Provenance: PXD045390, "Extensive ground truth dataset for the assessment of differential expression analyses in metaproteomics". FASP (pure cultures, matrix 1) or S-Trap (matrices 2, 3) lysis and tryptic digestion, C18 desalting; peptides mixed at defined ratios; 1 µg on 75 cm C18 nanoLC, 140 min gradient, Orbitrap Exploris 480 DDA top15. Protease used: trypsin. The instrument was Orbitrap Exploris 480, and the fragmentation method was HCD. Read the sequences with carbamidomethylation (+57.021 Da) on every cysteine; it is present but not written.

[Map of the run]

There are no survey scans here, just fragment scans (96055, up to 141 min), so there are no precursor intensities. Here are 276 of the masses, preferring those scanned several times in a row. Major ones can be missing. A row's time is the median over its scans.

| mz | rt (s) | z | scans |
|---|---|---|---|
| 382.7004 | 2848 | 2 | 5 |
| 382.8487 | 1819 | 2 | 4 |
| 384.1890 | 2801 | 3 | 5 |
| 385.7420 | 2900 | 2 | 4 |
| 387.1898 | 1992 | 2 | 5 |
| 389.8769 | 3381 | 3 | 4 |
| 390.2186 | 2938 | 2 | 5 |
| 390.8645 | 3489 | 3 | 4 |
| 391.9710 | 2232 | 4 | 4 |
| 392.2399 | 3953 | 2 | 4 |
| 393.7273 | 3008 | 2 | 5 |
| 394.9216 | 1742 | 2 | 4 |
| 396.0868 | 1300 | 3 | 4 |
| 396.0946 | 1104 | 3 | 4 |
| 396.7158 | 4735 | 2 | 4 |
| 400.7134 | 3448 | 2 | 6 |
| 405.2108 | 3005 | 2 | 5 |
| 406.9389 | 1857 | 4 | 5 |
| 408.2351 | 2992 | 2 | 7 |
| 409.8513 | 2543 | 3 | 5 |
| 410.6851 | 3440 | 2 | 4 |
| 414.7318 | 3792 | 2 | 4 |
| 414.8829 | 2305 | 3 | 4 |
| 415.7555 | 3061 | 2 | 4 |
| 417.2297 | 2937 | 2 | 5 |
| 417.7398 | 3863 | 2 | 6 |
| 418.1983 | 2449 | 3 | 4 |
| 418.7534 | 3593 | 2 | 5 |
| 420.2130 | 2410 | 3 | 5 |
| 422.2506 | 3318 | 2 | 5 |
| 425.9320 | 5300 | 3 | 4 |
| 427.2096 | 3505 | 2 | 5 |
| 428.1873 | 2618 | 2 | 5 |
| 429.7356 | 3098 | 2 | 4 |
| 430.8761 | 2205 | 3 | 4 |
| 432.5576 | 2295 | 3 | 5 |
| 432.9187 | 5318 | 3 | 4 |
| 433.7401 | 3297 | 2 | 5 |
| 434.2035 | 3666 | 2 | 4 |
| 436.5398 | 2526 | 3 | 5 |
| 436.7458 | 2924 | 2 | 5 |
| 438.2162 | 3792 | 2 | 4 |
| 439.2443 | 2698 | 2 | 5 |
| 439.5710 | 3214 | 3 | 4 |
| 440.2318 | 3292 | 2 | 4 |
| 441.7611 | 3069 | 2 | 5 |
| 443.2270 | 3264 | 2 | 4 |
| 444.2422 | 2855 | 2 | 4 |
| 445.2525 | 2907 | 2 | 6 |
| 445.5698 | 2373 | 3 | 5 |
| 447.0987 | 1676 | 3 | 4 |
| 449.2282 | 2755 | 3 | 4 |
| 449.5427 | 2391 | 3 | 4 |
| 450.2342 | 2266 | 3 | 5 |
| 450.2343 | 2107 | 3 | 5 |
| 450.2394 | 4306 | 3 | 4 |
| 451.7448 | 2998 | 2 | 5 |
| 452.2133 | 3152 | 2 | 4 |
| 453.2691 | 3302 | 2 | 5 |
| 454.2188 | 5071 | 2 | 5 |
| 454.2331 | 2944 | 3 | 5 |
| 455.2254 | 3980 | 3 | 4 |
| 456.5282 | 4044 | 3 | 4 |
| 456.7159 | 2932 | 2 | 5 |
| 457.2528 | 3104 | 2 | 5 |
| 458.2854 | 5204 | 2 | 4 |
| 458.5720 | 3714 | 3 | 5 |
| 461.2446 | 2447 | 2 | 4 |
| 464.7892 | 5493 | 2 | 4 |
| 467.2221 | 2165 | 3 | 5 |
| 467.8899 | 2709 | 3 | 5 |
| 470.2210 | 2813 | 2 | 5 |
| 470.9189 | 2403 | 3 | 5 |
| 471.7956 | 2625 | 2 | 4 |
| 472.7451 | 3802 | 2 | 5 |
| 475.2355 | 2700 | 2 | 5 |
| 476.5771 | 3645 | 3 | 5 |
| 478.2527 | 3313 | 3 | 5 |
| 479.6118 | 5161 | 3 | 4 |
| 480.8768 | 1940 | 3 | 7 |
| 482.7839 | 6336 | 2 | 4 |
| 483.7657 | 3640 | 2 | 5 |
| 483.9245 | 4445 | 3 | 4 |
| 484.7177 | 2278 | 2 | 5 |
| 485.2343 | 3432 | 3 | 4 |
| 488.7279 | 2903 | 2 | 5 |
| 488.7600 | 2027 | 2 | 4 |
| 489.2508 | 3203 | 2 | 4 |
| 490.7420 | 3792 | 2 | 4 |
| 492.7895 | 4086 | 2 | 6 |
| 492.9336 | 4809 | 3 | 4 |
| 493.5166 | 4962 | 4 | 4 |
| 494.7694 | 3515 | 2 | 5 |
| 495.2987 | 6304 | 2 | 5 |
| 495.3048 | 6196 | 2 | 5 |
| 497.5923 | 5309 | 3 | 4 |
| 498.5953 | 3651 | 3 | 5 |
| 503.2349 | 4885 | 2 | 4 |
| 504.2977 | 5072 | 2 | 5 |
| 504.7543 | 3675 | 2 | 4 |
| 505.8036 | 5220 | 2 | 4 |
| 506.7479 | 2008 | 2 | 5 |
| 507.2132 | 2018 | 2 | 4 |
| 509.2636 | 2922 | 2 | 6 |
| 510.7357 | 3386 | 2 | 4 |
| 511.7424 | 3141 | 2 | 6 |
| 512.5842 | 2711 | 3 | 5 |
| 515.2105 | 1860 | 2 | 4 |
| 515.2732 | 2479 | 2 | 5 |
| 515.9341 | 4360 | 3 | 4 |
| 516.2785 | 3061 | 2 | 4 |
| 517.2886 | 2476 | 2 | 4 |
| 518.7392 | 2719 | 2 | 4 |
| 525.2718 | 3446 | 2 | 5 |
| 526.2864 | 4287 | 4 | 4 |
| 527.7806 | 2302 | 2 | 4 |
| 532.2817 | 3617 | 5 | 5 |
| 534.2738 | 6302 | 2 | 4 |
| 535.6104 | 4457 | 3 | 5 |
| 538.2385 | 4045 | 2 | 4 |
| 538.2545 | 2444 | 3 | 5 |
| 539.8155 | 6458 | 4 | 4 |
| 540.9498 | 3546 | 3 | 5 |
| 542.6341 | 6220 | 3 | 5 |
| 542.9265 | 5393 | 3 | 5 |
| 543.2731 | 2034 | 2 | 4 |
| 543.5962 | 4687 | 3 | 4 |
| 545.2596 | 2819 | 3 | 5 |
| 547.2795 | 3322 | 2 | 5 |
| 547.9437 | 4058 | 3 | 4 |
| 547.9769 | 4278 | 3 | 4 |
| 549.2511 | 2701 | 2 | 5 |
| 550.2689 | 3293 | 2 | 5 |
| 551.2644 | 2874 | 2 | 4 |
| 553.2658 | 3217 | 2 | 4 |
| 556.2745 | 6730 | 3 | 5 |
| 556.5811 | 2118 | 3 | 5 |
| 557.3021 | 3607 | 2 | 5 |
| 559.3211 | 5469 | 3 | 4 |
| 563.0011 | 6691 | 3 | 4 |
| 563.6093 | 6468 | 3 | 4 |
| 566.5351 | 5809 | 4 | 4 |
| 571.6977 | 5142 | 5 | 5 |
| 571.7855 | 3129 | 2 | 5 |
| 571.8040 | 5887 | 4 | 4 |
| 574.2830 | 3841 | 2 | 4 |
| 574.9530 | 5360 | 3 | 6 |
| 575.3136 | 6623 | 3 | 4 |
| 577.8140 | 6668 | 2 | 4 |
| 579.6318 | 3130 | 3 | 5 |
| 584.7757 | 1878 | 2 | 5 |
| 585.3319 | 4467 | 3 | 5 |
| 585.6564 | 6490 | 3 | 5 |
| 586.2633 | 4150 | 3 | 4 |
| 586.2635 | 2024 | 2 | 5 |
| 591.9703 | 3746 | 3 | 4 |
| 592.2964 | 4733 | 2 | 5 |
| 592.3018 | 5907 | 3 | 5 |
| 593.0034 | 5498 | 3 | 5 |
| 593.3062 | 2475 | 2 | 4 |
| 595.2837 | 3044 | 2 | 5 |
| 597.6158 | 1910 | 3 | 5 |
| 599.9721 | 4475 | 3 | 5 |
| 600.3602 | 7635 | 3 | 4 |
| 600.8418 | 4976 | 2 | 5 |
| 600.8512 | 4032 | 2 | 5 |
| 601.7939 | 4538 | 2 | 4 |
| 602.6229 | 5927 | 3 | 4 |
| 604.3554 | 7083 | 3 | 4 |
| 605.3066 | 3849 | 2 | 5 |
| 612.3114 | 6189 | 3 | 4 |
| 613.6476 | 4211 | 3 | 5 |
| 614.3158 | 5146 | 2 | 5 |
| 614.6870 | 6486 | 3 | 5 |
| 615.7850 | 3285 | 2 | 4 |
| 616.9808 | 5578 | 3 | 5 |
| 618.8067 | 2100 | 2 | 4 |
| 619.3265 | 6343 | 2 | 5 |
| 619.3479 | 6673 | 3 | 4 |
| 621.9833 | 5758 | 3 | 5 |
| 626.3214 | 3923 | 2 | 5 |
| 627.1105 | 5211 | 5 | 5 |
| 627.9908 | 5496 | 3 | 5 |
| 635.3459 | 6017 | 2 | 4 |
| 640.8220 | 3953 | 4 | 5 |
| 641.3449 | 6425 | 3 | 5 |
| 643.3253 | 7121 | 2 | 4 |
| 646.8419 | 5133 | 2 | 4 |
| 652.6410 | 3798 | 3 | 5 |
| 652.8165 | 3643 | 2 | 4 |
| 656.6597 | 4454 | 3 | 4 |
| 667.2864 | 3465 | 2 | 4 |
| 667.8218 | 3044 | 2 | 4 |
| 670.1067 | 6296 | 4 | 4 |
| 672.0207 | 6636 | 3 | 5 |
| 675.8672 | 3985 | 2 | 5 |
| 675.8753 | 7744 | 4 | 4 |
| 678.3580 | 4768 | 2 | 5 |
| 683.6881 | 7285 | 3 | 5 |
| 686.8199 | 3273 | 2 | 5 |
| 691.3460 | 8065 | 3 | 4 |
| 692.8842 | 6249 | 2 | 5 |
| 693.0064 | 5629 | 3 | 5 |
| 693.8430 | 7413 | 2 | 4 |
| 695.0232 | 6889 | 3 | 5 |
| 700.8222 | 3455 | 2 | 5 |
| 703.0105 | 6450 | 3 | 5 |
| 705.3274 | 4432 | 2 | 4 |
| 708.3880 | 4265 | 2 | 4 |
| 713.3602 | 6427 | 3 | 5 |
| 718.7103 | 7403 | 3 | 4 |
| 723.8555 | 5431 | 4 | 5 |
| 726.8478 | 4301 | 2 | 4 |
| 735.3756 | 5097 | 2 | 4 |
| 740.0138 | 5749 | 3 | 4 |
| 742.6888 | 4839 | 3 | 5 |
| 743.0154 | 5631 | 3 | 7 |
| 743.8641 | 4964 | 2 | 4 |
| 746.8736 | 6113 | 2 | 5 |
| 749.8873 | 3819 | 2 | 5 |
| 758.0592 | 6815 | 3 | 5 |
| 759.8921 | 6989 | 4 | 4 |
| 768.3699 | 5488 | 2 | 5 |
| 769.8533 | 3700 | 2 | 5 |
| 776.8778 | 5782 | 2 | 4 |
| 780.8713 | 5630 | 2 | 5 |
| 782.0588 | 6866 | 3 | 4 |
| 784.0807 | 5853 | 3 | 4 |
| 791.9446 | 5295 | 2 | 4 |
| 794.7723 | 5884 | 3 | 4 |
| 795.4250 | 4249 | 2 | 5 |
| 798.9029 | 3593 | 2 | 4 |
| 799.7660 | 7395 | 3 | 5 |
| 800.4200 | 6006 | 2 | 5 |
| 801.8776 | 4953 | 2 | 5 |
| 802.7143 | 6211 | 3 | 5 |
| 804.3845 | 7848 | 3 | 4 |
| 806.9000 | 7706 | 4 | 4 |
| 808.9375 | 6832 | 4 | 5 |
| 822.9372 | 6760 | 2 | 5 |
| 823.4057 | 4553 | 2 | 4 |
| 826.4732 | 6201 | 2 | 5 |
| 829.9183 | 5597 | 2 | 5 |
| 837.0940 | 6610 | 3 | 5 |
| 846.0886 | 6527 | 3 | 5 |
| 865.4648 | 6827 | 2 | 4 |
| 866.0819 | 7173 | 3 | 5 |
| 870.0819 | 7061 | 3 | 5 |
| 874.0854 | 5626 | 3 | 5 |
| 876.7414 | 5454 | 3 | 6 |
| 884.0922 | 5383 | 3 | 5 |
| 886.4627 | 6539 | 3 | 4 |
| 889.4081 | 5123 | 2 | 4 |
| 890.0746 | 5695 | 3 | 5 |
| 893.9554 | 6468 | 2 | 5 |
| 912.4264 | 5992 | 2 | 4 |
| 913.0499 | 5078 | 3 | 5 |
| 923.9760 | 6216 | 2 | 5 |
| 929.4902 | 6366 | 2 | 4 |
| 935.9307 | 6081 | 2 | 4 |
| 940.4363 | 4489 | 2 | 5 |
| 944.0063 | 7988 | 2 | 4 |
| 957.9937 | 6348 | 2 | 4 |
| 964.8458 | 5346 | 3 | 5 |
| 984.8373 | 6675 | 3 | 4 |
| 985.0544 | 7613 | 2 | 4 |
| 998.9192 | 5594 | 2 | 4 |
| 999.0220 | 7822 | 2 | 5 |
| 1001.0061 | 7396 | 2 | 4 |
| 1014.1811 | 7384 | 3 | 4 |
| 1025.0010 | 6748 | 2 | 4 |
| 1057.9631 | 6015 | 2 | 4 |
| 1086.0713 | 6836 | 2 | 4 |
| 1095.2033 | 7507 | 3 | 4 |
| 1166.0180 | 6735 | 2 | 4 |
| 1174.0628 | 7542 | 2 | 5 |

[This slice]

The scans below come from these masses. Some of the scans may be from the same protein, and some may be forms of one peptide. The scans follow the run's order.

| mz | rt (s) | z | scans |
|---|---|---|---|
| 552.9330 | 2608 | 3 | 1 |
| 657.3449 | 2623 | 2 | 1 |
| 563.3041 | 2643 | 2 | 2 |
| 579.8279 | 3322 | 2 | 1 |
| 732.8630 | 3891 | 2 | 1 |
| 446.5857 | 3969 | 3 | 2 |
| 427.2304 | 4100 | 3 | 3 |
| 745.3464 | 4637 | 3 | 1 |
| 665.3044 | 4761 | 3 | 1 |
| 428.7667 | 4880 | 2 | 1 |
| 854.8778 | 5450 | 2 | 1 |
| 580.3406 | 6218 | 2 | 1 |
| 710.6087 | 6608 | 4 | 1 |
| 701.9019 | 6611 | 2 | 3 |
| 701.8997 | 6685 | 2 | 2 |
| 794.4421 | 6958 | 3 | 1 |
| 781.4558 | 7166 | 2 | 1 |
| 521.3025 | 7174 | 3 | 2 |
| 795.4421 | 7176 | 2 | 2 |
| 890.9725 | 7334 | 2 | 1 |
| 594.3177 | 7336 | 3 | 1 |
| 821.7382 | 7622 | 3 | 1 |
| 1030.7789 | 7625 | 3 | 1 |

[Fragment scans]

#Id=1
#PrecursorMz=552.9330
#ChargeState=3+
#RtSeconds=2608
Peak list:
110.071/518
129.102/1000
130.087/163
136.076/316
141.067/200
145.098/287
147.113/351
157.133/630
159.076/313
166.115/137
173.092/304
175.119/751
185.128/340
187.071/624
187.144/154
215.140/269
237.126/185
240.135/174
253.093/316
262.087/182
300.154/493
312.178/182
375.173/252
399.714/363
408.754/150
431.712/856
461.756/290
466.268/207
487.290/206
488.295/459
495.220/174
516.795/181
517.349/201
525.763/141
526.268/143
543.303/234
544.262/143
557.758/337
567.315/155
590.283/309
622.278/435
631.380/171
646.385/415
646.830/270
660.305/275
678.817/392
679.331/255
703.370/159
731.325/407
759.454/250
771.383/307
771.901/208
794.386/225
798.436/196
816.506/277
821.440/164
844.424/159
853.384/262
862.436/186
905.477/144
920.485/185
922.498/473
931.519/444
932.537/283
Ranked matches: unidentified

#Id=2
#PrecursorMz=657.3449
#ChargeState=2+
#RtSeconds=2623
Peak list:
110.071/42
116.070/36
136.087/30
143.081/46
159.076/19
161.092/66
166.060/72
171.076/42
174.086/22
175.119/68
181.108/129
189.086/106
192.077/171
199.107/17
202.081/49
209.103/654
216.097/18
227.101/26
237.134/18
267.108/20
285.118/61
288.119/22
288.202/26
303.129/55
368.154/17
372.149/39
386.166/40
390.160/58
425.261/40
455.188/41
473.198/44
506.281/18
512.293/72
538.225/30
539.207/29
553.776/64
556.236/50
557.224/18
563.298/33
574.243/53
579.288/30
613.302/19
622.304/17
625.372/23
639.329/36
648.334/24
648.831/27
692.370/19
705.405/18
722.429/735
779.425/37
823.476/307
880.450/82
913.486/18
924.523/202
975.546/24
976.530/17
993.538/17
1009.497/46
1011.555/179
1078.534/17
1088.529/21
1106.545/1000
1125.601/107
Ranked matches:
  STNSTTPLSHIR: almost certain, 99%
Protein: Elongation factor 4 (lepA, Q1MMQ8, Rhizobium johnstonii)
Fragment annotation:
110.07: H immonium
161.09: a2
171.08: b2-H2O
174.09: internal-NS-CO
175.12: y1
189.09: b2
199.11: internal-TP
202.08: internal-NS
216.10: internal-TN
285.12: b3-H2O
288.20: y2
303.13: b3
372.15: b4-H2O
390.16: b4
425.26: y3
473.20: b5-H2O
506.28: y9++
512.29: y4
563.30: y10++
574.24: b6-H2O
625.37: y5
648.33: p-H2O++
648.83: p-NH3++
705.41: y6-NH3
722.43: y6
823.48: y7
924.52: y8
993.54: y9-H2O
1011.56: y9
1125.60: y10
Probably co-isolated: AHPETSIGSYPR [z=2] - b2 209.10, y5 579.29, y6 692.37, y8 880.45, y9 1009.50, y10 1106.55

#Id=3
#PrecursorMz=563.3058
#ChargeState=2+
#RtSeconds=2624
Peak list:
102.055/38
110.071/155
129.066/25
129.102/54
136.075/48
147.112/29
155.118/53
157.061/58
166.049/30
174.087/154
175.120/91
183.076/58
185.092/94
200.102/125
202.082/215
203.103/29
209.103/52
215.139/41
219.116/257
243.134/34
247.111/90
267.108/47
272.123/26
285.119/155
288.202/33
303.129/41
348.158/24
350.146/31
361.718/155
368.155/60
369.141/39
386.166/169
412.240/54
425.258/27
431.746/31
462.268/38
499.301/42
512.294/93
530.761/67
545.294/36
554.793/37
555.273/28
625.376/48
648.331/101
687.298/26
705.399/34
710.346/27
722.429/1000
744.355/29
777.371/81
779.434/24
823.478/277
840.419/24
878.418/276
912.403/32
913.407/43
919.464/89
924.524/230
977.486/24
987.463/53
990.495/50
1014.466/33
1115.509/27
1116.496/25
Relative to scan 2, the neutral mass is about 188.08 Da lighter. Recurring here: scan 2's y1, y2, y3, y4, y5, y6, y7 and y8. Shifted by that mass, divided by the ion's charge: that scan's b4 to 202.08 (b2 here), y9++ to 412.24 (y7++ here).
Ranked matches:
  NSTTPLSHIR: almost certain, 99%
Protein: Elongation factor 4 (lepA, Q1MMQ8, Rhizobium johnstonii)
Fragment annotation:
110.07: H immonium
174.09: a2
175.12: y1
185.09: internal-TT-H2O
202.08: b2
203.10: internal-TT
285.12: b3-H2O
288.20: y2
303.13: b3
361.72: y6++
386.17: b4-H2O
412.24: y7++
425.26: y3
512.29: y4
554.79: p-NH3++
625.38: y5
705.40: y6-NH3
722.43: y6
823.48: y7
924.52: y8

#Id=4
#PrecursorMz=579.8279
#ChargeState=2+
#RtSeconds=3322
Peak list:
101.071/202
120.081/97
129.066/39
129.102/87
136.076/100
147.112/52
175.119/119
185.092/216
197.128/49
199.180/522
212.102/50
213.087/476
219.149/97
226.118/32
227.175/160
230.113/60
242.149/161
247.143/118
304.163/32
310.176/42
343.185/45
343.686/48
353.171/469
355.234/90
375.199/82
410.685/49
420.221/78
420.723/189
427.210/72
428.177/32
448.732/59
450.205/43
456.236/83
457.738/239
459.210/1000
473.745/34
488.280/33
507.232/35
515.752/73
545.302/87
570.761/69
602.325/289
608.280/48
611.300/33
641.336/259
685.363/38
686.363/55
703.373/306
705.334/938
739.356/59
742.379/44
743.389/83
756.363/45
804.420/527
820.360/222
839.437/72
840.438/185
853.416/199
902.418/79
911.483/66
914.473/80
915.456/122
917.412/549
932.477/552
Ranked matches:
  LIQTTGGLAER: almost certain, 99%
Protein: Elongation factor 4 (lepA, Q1MMQ8, Rhizobium johnstonii)
Fragment annotation:
101.07: Q immonium
175.12: y1
199.18: a2
227.18: b2
304.16: y2
343.19: y7-H2O++
355.23: b3
375.20: y3
457.74: y9-H2O++
488.28: y4
545.30: y5
602.33: y6
685.36: y7-H2O
703.37: y7
804.42: y8
914.47: y9-H2O
915.46: y9-NH3
932.48: y9
Probably co-isolated: AGLPDPTM[+15.9949]NAR [z=2] - b2 129.07, b3 242.15, y4 507.23, y5 608.28, y6 705.33, y7 820.36, y8 917.41

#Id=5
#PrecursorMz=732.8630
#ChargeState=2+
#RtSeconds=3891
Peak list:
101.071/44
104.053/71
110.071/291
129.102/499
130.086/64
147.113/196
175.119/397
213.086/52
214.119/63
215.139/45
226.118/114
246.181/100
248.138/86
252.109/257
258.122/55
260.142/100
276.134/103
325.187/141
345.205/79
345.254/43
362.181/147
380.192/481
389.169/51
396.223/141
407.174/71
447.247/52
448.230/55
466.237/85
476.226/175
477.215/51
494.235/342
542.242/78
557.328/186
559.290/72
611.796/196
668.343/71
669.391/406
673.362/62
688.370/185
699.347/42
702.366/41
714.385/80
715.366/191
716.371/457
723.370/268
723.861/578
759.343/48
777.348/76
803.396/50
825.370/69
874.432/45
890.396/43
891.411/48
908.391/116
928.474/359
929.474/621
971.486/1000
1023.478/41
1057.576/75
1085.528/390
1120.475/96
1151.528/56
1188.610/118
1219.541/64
Ranked matches:
  ELHNPADMPDVVK: almost certain, 99%
Protein: Elongation factor 4 (lepA, Q1MMQ8, Rhizobium johnstonii)
Fragment annotation:
104.05: M immonium
110.07: H immonium
129.10: y1-H2O
130.09: y1-NH3
147.11: y1
213.09: internal-PD
215.14: a2
246.18: y2
252.11: internal-HN
362.18: b3-H2O
380.19: b3
466.24: a4
476.23: b4-H2O
494.24: b4
557.33: y5
611.80: y11++
668.34: y12++
688.37: y6
723.86: p-H2O++
759.34: b7-H2O
777.35: b7
803.40: y7
874.43: y8
908.39: b8
971.49: y9
1085.53: y10
1120.48: b10
1219.54: b11

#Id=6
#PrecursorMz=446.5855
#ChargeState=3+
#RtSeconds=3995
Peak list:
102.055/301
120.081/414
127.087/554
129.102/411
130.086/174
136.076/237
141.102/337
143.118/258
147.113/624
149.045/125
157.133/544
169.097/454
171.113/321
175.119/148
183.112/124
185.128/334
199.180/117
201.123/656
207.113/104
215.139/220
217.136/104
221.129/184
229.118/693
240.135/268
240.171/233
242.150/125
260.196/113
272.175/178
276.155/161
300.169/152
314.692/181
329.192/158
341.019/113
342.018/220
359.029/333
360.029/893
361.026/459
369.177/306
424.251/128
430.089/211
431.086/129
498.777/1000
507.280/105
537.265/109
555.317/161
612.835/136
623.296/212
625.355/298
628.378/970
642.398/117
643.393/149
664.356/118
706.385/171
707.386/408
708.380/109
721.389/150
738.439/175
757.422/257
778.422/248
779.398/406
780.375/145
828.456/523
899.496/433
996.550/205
Ranked matches:
  IDLPAAEPDRIK: almost certain, 99%
Protein: Elongation factor 4 (lepA, Q1MMQ8, Rhizobium johnstonii)
Fragment annotation:
102.06: E immonium
129.10: y1-H2O
130.09: y1-NH3
147.11: y1
201.12: a2
229.12: b2
240.14: internal-PAA
260.20: y2
314.69: y5++
369.18: internal-PAAE
498.78: y9++
555.32: y10++
612.84: y11++
628.38: y5
757.42: y6
828.46: y7
899.50: y8
996.55: y9

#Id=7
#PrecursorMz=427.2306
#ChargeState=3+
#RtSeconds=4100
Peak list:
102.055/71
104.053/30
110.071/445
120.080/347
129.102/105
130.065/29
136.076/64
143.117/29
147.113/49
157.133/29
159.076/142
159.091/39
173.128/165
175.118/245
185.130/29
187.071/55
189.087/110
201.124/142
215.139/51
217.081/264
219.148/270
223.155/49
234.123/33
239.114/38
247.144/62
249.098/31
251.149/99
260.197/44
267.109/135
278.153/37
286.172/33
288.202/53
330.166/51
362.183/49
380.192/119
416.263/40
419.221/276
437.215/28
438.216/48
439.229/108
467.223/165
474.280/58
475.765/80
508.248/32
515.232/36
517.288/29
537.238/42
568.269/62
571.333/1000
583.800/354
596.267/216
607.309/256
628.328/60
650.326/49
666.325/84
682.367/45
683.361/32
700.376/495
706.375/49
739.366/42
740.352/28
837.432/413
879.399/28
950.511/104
Ranked matches:
  ISEIHEPWIR: almost certain, 99%
Protein: Elongation factor 4 (lepA, Q1MMQ8, Rhizobium johnstonii)
Fragment annotation:
102.06: E immonium
110.07: H immonium
159.09: W immonium
173.13: a2
175.12: y1
189.09: internal-SE-CO
201.12: b2
217.08: internal-SE
223.16: internal-IH-CO
239.11: internal-HE-CO
249.10: internal-HE-H2O
251.15: internal-IH
267.11: internal-HE
286.17: y4++
288.20: y2
330.17: b3
362.18: internal-EIH-H2O
380.19: internal-EIH
419.22: y6++
467.22: internal-SEIH
474.28: y3
475.77: y7++
571.33: y4
583.80: y9++
682.37: y5-H2O
700.38: y5
837.43: y6
950.51: y7

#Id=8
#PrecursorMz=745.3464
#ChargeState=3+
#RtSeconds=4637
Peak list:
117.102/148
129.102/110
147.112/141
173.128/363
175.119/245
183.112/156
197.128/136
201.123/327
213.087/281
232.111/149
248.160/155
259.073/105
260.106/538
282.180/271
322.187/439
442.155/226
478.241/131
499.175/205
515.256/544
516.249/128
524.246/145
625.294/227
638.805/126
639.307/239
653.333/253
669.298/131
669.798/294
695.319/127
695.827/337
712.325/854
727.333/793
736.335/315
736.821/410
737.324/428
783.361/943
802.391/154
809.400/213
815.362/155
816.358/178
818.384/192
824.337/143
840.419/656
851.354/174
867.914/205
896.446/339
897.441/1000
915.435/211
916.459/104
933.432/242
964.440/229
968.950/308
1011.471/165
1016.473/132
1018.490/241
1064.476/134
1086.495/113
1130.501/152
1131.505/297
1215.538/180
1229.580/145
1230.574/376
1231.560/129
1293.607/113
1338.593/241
Ranked matches:
  RGEATPDLGPDNDLASTSDFR: almost certain, 99%
Protein: DEAD box ATP-dependent RNA helicase protein (RL3597, Q1MD91, Rhizobium johnstonii)
Fragment annotation:
175.12: y1
213.09: internal-PD
322.19: y2
442.16: internal-PDND
515.26: b5
524.25: y4
625.29: y5
669.30: y12++
669.80: b13++
712.33: y6
727.33: b7
783.36: y7
840.42: b8
896.45: y8
897.44: b9
1011.47: y9
1338.59: b13

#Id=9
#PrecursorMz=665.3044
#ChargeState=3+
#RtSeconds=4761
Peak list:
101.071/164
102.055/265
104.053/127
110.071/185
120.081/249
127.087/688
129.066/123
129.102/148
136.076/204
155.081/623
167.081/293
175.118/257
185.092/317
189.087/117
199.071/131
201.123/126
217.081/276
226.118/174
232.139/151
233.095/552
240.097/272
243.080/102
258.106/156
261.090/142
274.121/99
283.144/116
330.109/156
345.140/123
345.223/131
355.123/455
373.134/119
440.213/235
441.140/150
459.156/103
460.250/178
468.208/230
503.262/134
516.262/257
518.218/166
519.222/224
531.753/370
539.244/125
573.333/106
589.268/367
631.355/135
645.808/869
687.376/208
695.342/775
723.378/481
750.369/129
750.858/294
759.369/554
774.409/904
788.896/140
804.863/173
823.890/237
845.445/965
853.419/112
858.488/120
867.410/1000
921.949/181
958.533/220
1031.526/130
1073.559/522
Ranked matches:
  EMSEQVLDNMDIERER: almost certain, 99%
Protein: Elongation factor 4 (lepA, Q1MMQ8, Rhizobium johnstonii)
Fragment annotation:
101.07: Q immonium
102.06: a1
104.05: M immonium
175.12: y1
233.10: a2
243.08: b2-H2O
261.09: b2
330.11: b3-H2O
345.14: internal-SEQ
459.16: b4-H2O
531.75: y8++
589.27: y9++
645.81: y10++
695.34: y11++
750.37: y12-H2O++
750.86: y12-NH3++
759.37: y12++
823.89: y13++
867.41: y14++
Probably co-isolated: EQDLASNLDLGR [z=2] - y2 232.14, b2 258.11, y3 345.22, b3 373.13, y4 460.25, y5 573.33, y6 687.38, y7 774.41, y8 845.45, y9 958.53, y10 1073.56

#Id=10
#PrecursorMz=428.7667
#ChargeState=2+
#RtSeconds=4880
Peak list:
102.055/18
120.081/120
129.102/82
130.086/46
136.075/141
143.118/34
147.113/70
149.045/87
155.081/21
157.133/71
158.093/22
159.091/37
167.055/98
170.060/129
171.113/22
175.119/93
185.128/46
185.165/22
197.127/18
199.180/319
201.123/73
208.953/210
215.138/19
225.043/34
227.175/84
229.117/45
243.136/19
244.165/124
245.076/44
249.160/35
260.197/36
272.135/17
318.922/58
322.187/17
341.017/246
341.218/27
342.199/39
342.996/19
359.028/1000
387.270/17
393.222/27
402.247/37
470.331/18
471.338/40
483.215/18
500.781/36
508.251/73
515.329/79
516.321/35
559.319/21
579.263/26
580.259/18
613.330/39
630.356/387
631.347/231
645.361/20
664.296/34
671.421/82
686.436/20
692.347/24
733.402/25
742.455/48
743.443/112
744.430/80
Ranked matches:
  LLDLINR: highly likely, 95%
Protein: DEAD box ATP-dependent RNA helicase protein (RL3597, Q1MD91, Rhizobium johnstonii)
Fragment annotation:
158.09: y1-NH3
175.12: y1
199.18: a2
227.18: b2
272.14: y2-NH3
341.22: internal-LIN
342.20: b3
402.25: y3
515.33: y4
613.33: y5-NH3
630.36: y5
743.44: y6

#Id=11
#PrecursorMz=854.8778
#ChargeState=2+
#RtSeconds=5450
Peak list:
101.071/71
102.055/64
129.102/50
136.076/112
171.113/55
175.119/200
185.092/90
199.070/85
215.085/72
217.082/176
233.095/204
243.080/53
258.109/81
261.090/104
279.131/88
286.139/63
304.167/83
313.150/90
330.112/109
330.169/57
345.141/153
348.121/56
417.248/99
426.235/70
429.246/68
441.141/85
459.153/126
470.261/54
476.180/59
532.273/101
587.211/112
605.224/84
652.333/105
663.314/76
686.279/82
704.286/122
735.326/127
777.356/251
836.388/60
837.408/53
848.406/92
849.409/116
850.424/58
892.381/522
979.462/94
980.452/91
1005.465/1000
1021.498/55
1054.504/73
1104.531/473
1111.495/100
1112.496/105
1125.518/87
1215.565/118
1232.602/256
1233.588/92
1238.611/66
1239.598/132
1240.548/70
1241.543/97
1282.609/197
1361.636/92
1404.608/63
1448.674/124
Ranked matches:
  EMSEQVLDNMDIER: almost certain, 99%
Protein: Elongation factor 4 (lepA, Q1MMQ8, Rhizobium johnstonii)
Fragment annotation:
101.07: Q immonium
102.06: a1
175.12: y1
199.07: internal-SE-H2O
217.08: internal-SE
233.10: a2
243.08: b2-H2O
258.11: internal-EQ
261.09: b2
330.11: b3-H2O
345.14: internal-SEQ
348.12: b3
417.25: y3
459.15: b4-H2O
470.26: internal-EQVL
476.18: internal-MSEQ
532.27: y4
587.21: b5-H2O
605.22: b5
663.31: y5
686.28: b6-H2O
704.29: b6
777.36: y6
892.38: y7
1005.47: y8
1104.53: y9
1215.57: y10-NH3
1232.60: y10
1361.64: y11
1448.67: y12

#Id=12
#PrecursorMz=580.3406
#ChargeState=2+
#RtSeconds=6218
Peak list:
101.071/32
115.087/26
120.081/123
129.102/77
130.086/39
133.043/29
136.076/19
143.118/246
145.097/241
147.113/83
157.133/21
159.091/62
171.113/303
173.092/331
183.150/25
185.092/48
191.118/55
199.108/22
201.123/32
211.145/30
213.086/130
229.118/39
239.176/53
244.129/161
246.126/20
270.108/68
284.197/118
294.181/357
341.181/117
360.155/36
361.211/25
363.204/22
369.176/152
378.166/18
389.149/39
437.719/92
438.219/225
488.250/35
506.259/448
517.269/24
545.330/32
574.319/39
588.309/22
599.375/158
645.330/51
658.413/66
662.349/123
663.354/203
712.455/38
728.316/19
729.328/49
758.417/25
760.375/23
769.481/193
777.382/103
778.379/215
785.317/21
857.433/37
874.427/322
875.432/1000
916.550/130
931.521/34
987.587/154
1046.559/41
Ranked matches:
  TAAFGLPLIEK: almost certain, 99%
Protein: DEAD box ATP-dependent RNA helicase protein (RL3597, Q1MD91, Rhizobium johnstonii)
Fragment annotation:
120.08: F immonium
129.10: y1-H2O
130.09: y1-NH3
145.10: a2
147.11: y1
173.09: b2
244.13: b3
599.38: y5
712.46: y6
769.48: y7
916.55: y8
987.59: y9
Probably co-isolated: GLIPDGVPDFK [z=2] - b2 171.11, b3 284.20, y2 294.18, y4 506.26, y6 662.35, y7 777.38, y8 874.43

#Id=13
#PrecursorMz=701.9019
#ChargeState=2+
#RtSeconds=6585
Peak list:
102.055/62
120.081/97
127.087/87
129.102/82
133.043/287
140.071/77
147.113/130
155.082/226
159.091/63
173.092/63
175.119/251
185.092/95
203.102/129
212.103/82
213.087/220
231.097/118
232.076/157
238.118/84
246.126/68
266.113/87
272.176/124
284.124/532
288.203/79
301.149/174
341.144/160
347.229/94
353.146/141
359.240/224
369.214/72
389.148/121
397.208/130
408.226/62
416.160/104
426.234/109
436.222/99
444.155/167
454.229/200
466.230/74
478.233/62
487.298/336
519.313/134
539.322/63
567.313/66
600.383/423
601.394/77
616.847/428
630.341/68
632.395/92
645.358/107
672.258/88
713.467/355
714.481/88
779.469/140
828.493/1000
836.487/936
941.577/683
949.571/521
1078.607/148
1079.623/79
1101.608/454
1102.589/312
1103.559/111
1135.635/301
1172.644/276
Ranked matches:
  LGPGEIGFITASIK: almost certain, 99%
Protein: Elongation factor 4 (lepA, Q1MMQ8, Rhizobium johnstonii)
Fragment annotation:
102.06: E immonium
120.08: F immonium
129.10: y1-H2O
147.11: y1
212.10: internal-GPG
266.11: internal-PGE-H2O
284.12: internal-PGE
341.14: internal-GPGE
347.23: y3
397.21: internal-PGEI
426.23: a5
436.22: b5-H2O
454.23: b5
519.31: y5
539.32: a6
567.31: b6
616.85: y12++
632.40: y6
645.36: y13++
779.47: y7
836.49: y8
949.57: y9
1078.61: y10
1135.64: y11
Probably co-isolated: ETACLDLLQAIR [z=2] - y1 175.12, b2 231.10, y2 288.20, y3 359.24, y4 487.30, y5 600.38, y6 713.47, y7 828.49, y8 941.58, y9 1101.61, y10 1172.64

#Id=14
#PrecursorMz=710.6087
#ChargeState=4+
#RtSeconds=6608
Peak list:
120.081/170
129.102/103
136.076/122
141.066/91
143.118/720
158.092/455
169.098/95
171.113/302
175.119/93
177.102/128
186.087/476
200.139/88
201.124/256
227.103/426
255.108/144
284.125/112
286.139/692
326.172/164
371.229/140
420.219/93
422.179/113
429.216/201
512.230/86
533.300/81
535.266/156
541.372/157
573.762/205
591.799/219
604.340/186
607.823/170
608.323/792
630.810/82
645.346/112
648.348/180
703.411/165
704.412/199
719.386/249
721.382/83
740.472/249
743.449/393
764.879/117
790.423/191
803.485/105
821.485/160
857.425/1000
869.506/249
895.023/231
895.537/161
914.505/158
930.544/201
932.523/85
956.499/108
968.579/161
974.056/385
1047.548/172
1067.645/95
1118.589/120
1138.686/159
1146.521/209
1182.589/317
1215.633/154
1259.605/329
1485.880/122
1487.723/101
Ranked matches:
  GIDIPAVSHVYNYDLPEVPDAYVHR: highly likely, 90%
Protein: DEAD box ATP-dependent RNA helicase protein (RL3597, Q1MD91, Rhizobium johnstonii)
Fragment annotation:
136.08: Y immonium
143.12: a2
158.09: y1-NH3
171.11: b2
175.12: y1
284.13: internal-PDA
286.14: b3
326.17: internal-DIP
429.22: y7++
591.80: y10++
645.35: y5
857.43: y7
956.50: y8
1182.59: y10
Probably co-isolated: NASAFGVPHLAVVEGAAPLALK [z=3] - b2 186.09, y5 541.37, y8 740.47, y9 869.51, y10 968.58, y11 1067.65, y12 1138.69, y15 1485.88

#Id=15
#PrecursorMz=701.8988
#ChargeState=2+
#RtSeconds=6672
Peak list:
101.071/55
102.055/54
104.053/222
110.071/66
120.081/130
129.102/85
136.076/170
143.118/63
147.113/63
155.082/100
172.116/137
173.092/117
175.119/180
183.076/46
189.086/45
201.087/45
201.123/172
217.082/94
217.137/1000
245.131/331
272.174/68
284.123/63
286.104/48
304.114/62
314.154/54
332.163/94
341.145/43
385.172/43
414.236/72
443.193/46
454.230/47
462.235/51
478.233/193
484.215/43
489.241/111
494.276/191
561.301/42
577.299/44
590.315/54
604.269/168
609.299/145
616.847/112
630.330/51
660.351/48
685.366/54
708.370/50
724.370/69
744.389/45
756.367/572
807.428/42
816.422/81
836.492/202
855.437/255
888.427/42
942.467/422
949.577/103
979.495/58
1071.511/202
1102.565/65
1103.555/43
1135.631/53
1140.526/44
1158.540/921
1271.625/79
The same precursor as scan 13. Shared peaks include that scan's b5, y1, y8, y9, y11 and y12++.
Ranked matches:
  LGPGEIGFITASIK: highly likely, 90%
Protein: Elongation factor 4 (lepA, Q1MMQ8, Rhizobium johnstonii)
Fragment annotation:
102.06: E immonium
120.08: F immonium
129.10: y1-H2O
143.12: a2
147.11: y1
454.23: b5
616.85: y12++
836.49: y8
949.58: y9
1135.63: y11
Probably co-isolated: MLSESVFDAFTR [z=2] - y1 175.12, b2 245.13, b3 332.16, y4 494.28, y5 609.30, y6 756.37, y7 855.44, y8 942.47, y9 1071.51, y10 1158.54, y11 1271.63

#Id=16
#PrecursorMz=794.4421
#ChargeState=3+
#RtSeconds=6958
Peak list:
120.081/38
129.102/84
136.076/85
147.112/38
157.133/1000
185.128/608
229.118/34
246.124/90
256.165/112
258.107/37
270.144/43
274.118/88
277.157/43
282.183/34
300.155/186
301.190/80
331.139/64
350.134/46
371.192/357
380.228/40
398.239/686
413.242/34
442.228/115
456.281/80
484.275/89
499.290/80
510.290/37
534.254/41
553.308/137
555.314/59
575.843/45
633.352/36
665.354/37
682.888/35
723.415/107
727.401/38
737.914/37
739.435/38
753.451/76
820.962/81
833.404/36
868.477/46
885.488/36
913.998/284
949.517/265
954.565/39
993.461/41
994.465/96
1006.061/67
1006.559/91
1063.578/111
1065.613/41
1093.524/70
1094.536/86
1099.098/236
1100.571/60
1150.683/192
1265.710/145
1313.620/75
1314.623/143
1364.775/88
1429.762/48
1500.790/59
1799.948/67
Ranked matches:
  AIADLAGEYLVDPVKVEVTPPGK: highly likely, 90%
Protein: DEAD box ATP-dependent RNA helicase protein (RL3597, Q1MD91, Rhizobium johnstonii)
Fragment annotation:
129.10: y1-H2O
136.08: Y immonium
147.11: y1
157.13: a2
185.13: b2
229.12: internal-DL
256.17: b3
258.11: internal-AGE
277.16: internal-YL
300.16: internal-IAD
301.19: y3
350.13: internal-GEY
371.19: b4
380.23: y4-H2O
398.24: y4
413.24: internal-IADL
456.28: a5
484.28: b5
499.29: y5
555.31: b6
575.84: y11++
633.35: y12++
682.89: y13++
727.40: y7
739.44: y14++
820.96: y15++
885.49: y16++
914.00: y17++
949.52: y18++
954.57: y9
1006.06: y19++
1006.56: y19++ 13C
1063.58: y20++
1099.10: y21++
1150.68: y11
1265.71: y12
1364.78: y13

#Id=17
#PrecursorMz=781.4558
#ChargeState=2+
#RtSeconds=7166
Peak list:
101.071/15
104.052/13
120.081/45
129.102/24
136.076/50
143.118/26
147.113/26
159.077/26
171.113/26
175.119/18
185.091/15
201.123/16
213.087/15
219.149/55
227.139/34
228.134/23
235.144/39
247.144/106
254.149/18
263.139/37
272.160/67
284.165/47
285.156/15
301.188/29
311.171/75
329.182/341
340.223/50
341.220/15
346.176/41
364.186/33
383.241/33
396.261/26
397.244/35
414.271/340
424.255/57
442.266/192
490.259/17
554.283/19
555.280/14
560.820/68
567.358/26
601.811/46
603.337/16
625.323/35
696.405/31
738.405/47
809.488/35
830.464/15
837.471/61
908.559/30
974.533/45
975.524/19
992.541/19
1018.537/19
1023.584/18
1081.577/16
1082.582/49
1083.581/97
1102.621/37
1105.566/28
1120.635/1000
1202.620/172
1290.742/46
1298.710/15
Ranked matches:
  TGLGIPDVLEAIVHK: highly likely, 90%
Protein: Elongation factor 4 (lepA, Q1MMQ8, Rhizobium johnstonii)
Fragment annotation:
129.10: y1-H2O
143.12: internal-GL-CO
147.11: y1
159.08: b2
171.11: internal-GL
185.09: internal-PD-CO
213.09: internal-PD
228.13: internal-GLG
254.15: b3-H2O
272.16: b3
301.19: a4
311.17: b4-H2O
329.18: b4
341.22: internal-GLGI
383.24: y3
414.27: a5
424.26: b5-H2O
442.27: b5
554.28: internal-PDVLE
560.82: y10++
567.36: y5
625.32: internal-PDVLEA
696.41: y6
809.49: y7
908.56: y8
1023.58: y9
1102.62: y10-H2O
1120.64: y10
1290.74: y12
Probably co-isolated: FVIPSGMNLISIDR [z=2] - y1 175.12, b2 247.14, y4 490.26, y9 1018.54, y10 1105.57, y11 1202.62

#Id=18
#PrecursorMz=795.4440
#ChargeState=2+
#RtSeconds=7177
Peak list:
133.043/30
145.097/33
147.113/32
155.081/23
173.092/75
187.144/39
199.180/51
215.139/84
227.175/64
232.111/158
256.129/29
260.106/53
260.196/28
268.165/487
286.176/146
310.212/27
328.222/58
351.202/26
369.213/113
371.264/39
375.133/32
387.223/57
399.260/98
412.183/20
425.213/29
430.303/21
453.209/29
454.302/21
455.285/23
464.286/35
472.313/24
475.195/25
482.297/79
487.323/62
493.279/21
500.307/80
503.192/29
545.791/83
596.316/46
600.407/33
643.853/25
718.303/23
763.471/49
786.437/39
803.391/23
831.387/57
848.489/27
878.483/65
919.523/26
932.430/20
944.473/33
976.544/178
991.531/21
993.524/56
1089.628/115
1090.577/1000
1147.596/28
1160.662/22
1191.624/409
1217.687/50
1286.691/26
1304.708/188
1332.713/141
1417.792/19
Ranked matches:
  ATILTPDDYLGGILK: almost certain, 99%
Protein: Elongation factor 4 (lepA, Q1MMQ8, Rhizobium johnstonii)
Fragment annotation:
145.10: a2
147.11: y1
155.08: b2-H2O
173.09: b2
187.14: internal-TI-CO
199.18: internal-IL-CO
215.14: internal-TI
227.18: internal-IL
260.20: y2
268.17: b3-H2O
286.18: b3
310.21: internal-TIL-H2O
328.22: internal-TIL
371.26: a4
399.26: b4
430.30: y4
472.31: a5
482.30: b5-H2O
487.32: y5
500.31: b5
545.79: y10++
596.32: y11++
600.41: y6
643.85: y12-H2O++
763.47: y7
786.44: p-H2O++
993.52: y9
1090.58: y10
1191.62: y11
1286.69: y12-H2O
1304.71: y12
1417.79: y13
Probably co-isolated: CVDGALGAELLQAFK [z=2] - b2 260.11, b3 375.13, y4 493.28, b5 503.19, y7 848.49, y8 919.52, y9 976.54, y10 1089.63, y11 1160.66, y12 1217.69, y13 1332.71

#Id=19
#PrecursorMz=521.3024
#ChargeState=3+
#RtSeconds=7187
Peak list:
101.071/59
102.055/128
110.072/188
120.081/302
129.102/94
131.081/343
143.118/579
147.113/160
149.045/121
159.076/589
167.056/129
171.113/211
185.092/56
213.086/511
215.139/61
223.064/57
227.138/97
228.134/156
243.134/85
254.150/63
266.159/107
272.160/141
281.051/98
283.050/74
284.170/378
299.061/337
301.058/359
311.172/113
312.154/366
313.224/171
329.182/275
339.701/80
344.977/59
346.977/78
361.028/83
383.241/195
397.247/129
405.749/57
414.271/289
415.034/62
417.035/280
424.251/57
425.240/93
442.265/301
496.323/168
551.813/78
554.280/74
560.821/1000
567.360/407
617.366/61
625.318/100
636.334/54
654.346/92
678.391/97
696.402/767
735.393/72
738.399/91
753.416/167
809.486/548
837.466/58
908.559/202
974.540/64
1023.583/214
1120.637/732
Same neutral mass as scan 17, in a different charge state and at about the same time. Recurring here: that scan's y3, y5, y6, y7, y8, y9, y10 and y10++.
Ranked matches:
  TGLGIPDVLEAIVHK: almost certain, 99%
Protein: Elongation factor 4 (lepA, Q1MMQ8, Rhizobium johnstonii)
Fragment annotation:
102.06: E immonium
110.07: H immonium
129.10: y1-H2O
131.08: a2
143.12: internal-GL-CO
147.11: y1
159.08: b2
171.11: internal-GL
185.09: internal-PD-CO
213.09: internal-PD
215.14: internal-LE-CO
228.13: internal-GLG
243.13: internal-LE
254.15: b3-H2O
266.16: y2-H2O
272.16: b3
284.17: y2
311.17: b4-H2O
312.15: internal-PDV
329.18: b4
339.70: y6-H2O++
383.24: y3
414.27: a5
424.25: b5-H2O
425.24: internal-IPDV
442.27: b5
496.32: y4
551.81: y10-H2O++
554.28: internal-PDVLE
560.82: y10++
567.36: y5
617.37: y11++
625.32: internal-PDVLEA
636.33: b7-H2O
654.35: b7
678.39: y6-H2O
696.40: y6
753.42: b8
809.49: y7
908.56: y8
1023.58: y9
1120.64: y10

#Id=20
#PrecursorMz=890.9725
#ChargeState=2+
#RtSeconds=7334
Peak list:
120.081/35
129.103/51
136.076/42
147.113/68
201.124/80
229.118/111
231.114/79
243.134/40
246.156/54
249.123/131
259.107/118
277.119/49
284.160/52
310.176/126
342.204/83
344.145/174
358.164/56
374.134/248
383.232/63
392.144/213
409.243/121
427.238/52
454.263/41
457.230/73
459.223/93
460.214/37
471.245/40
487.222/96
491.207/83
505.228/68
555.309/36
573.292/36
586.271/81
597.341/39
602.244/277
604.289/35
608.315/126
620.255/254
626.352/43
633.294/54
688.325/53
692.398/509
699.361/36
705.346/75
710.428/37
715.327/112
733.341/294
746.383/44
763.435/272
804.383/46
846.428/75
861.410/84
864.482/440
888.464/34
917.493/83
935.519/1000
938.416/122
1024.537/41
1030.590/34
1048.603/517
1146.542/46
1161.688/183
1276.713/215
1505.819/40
Ranked matches:
  EFDLDLIATAPSVVYK: almost certain, 99%
Protein: Elongation factor 4 (lepA, Q1MMQ8, Rhizobium johnstonii)
Fragment annotation:
120.08: F immonium
129.10: y1-H2O
136.08: Y immonium
147.11: y1
201.12: internal-DL-CO
229.12: internal-DL
249.12: a2
259.11: b2-H2O
277.12: b2
284.16: internal-PSV
310.18: y2
342.20: internal-LDL
344.15: internal-DLD
374.13: b3-H2O
383.23: internal-PSVV
392.14: b3
409.24: y3
457.23: internal-DLDL
487.22: b4-H2O
505.23: b4
602.24: b5-H2O
620.26: b5
692.40: y6
705.35: a6
715.33: b6-H2O
733.34: b6
763.44: y7
846.43: b7
864.48: y8
935.52: y9
1030.59: y10-H2O
1048.60: y10
1161.69: y11
1276.71: y12

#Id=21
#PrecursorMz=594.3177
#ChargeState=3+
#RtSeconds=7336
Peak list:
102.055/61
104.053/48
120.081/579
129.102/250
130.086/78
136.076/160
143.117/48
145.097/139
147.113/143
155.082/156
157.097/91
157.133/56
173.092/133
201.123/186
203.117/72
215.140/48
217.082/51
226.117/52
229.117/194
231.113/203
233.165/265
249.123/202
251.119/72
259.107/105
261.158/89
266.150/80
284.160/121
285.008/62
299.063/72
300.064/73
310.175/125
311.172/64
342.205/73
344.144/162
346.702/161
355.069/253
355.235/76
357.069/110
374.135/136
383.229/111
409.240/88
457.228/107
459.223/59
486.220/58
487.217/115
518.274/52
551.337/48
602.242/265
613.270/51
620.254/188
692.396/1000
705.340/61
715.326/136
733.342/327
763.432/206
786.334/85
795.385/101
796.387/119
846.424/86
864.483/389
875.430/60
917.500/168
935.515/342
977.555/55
The same neutral mass as scan 20, at another charge and at about the same time. Shared peaks include that scan's b7, y1, y2, y3, y6, y7, y8 and y9.
Ranked matches:
  EFDLDLIATAPSVVYK: almost certain, 99%
Protein: Elongation factor 4 (lepA, Q1MMQ8, Rhizobium johnstonii)
Fragment annotation:
102.06: a1
120.08: F immonium
129.10: y1-H2O
130.09: y1-NH3
136.08: Y immonium
145.10: internal-AT-CO
147.11: y1
155.08: internal-AT-H2O
173.09: internal-AT
201.12: internal-DL-CO
229.12: internal-DL
249.12: a2
259.11: b2-H2O
266.15: internal-PSV-H2O
284.16: internal-PSV
310.18: y2
344.14: internal-DLD
346.70: y6++
374.14: b3-H2O
383.23: internal-PSVV
409.24: y3
457.23: internal-DLDL
487.22: b4-H2O
602.24: b5-H2O
620.25: b5
692.40: y6
705.34: a6
715.33: b6-H2O
733.34: b6
763.43: y7
846.42: b7
864.48: y8
917.50: y9-H2O
935.52: y9

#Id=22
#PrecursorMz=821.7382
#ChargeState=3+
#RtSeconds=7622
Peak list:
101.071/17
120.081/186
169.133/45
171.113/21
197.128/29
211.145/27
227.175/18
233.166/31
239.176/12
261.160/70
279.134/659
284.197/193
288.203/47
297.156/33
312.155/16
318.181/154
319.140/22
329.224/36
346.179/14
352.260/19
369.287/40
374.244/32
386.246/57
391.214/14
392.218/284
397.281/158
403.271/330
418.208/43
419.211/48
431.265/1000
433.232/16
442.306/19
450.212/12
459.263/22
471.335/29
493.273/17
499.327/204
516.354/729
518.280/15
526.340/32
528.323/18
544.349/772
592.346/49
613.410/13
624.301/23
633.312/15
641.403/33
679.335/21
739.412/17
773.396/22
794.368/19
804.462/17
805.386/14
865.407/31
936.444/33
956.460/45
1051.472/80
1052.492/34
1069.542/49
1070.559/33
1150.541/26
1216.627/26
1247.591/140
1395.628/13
Ranked matches:
  PAQPVVFCGLFPVDAADFEDLR: highly likely, 90%
Protein: Elongation factor 4 (lepA, Q1MMQ8, Rhizobium johnstonii)
Fragment annotation:
101.07: Q immonium
120.08: F immonium
288.20: y2
297.16: b3
493.27: b5
592.35: b6
624.30: y11++
679.34: y5
739.41: b7
794.37: y6
865.41: y7
936.44: y8
956.46: b9
1051.47: y9
1069.54: b10
1150.54: y10
1216.63: b11
1247.59: y11

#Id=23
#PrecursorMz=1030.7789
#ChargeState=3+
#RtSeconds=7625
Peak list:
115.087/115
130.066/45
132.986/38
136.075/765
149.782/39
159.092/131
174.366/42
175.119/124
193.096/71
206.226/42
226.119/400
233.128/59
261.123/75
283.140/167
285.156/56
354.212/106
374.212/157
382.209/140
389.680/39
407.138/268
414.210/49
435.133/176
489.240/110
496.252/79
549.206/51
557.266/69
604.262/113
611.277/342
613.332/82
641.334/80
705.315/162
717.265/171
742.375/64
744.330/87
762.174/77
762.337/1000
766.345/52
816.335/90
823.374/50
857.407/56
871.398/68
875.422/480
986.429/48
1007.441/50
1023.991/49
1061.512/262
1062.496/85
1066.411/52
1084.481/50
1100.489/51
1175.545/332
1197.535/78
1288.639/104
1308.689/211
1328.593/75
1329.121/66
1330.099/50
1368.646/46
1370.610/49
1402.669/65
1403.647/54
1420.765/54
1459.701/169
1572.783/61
Ranked matches: no confident match

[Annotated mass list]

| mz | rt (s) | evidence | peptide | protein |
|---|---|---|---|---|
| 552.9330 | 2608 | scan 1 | unknown | - |
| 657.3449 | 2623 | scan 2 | STNSTTPLSHIR | lepA |
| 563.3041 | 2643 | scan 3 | NSTTPLSHIR | lepA |
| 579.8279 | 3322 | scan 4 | LIQTTGGLAER | lepA |
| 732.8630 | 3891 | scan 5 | ELHNPADMPDVVK | lepA |
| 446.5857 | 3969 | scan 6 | IDLPAAEPDRIK | lepA |
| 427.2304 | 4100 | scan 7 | ISEIHEPWIR | lepA |
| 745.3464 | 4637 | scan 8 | RGEATPDLGPDNDLASTSDFR | DEAD box ATP-dependent RNA helicase protein (Q1MD91) |
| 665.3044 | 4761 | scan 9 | EMSEQVLDNMDIERER | lepA |
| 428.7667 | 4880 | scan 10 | LLDLINR | DEAD box ATP-dependent RNA helicase protein (Q1MD91) |
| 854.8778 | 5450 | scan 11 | EMSEQVLDNMDIER | lepA |
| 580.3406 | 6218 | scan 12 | TAAFGLPLIEK | DEAD box ATP-dependent RNA helicase protein (Q1MD91) |
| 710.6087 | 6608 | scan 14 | GIDIPAVSHVYNYDLPEVPDAYVHR | DEAD box ATP-dependent RNA helicase protein (Q1MD91) |
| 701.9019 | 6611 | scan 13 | LGPGEIGFITASIK | lepA |
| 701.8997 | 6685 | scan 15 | LGPGEIGFITASIK | lepA |
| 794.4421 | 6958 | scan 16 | AIADLAGEYLVDPVKVEVTPPGK | DEAD box ATP-dependent RNA helicase protein (Q1MD91) |
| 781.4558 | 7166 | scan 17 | TGLGIPDVLEAIVHK | lepA |
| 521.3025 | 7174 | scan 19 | TGLGIPDVLEAIVHK | lepA |
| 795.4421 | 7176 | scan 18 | ATILTPDDYLGGILK | lepA |
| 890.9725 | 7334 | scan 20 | EFDLDLIATAPSVVYK | lepA |
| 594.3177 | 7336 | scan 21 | EFDLDLIATAPSVVYK | lepA |
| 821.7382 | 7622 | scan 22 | PAQPVVFCGLFPVDAADFEDLR | lepA |
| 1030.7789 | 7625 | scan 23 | unknown | - |

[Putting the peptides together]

- Scans 2, 3, 4, 5, 6, 7, 9, 11, 13, 15, 17, 18, 19, 20, 21 and 22: 13 peptides of Elongation factor 4 (lepA, Q1MMQ8, Rhizobium johnstonii). These scans cover residues 5-16, 35-61, 144-155, 176-190, 263-276, 303-324, 371-386 and 396-433 of its 610 residues.
- Scans 8, 10, 12, 14 and 16: 5 peptides of DEAD box ATP-dependent RNA helicase protein (RL3597, Q1MD91, Rhizobium johnstonii). These scans cover residues 68-78, 151-157, 208-230, 324-348 and 478-498 of its 576 residues.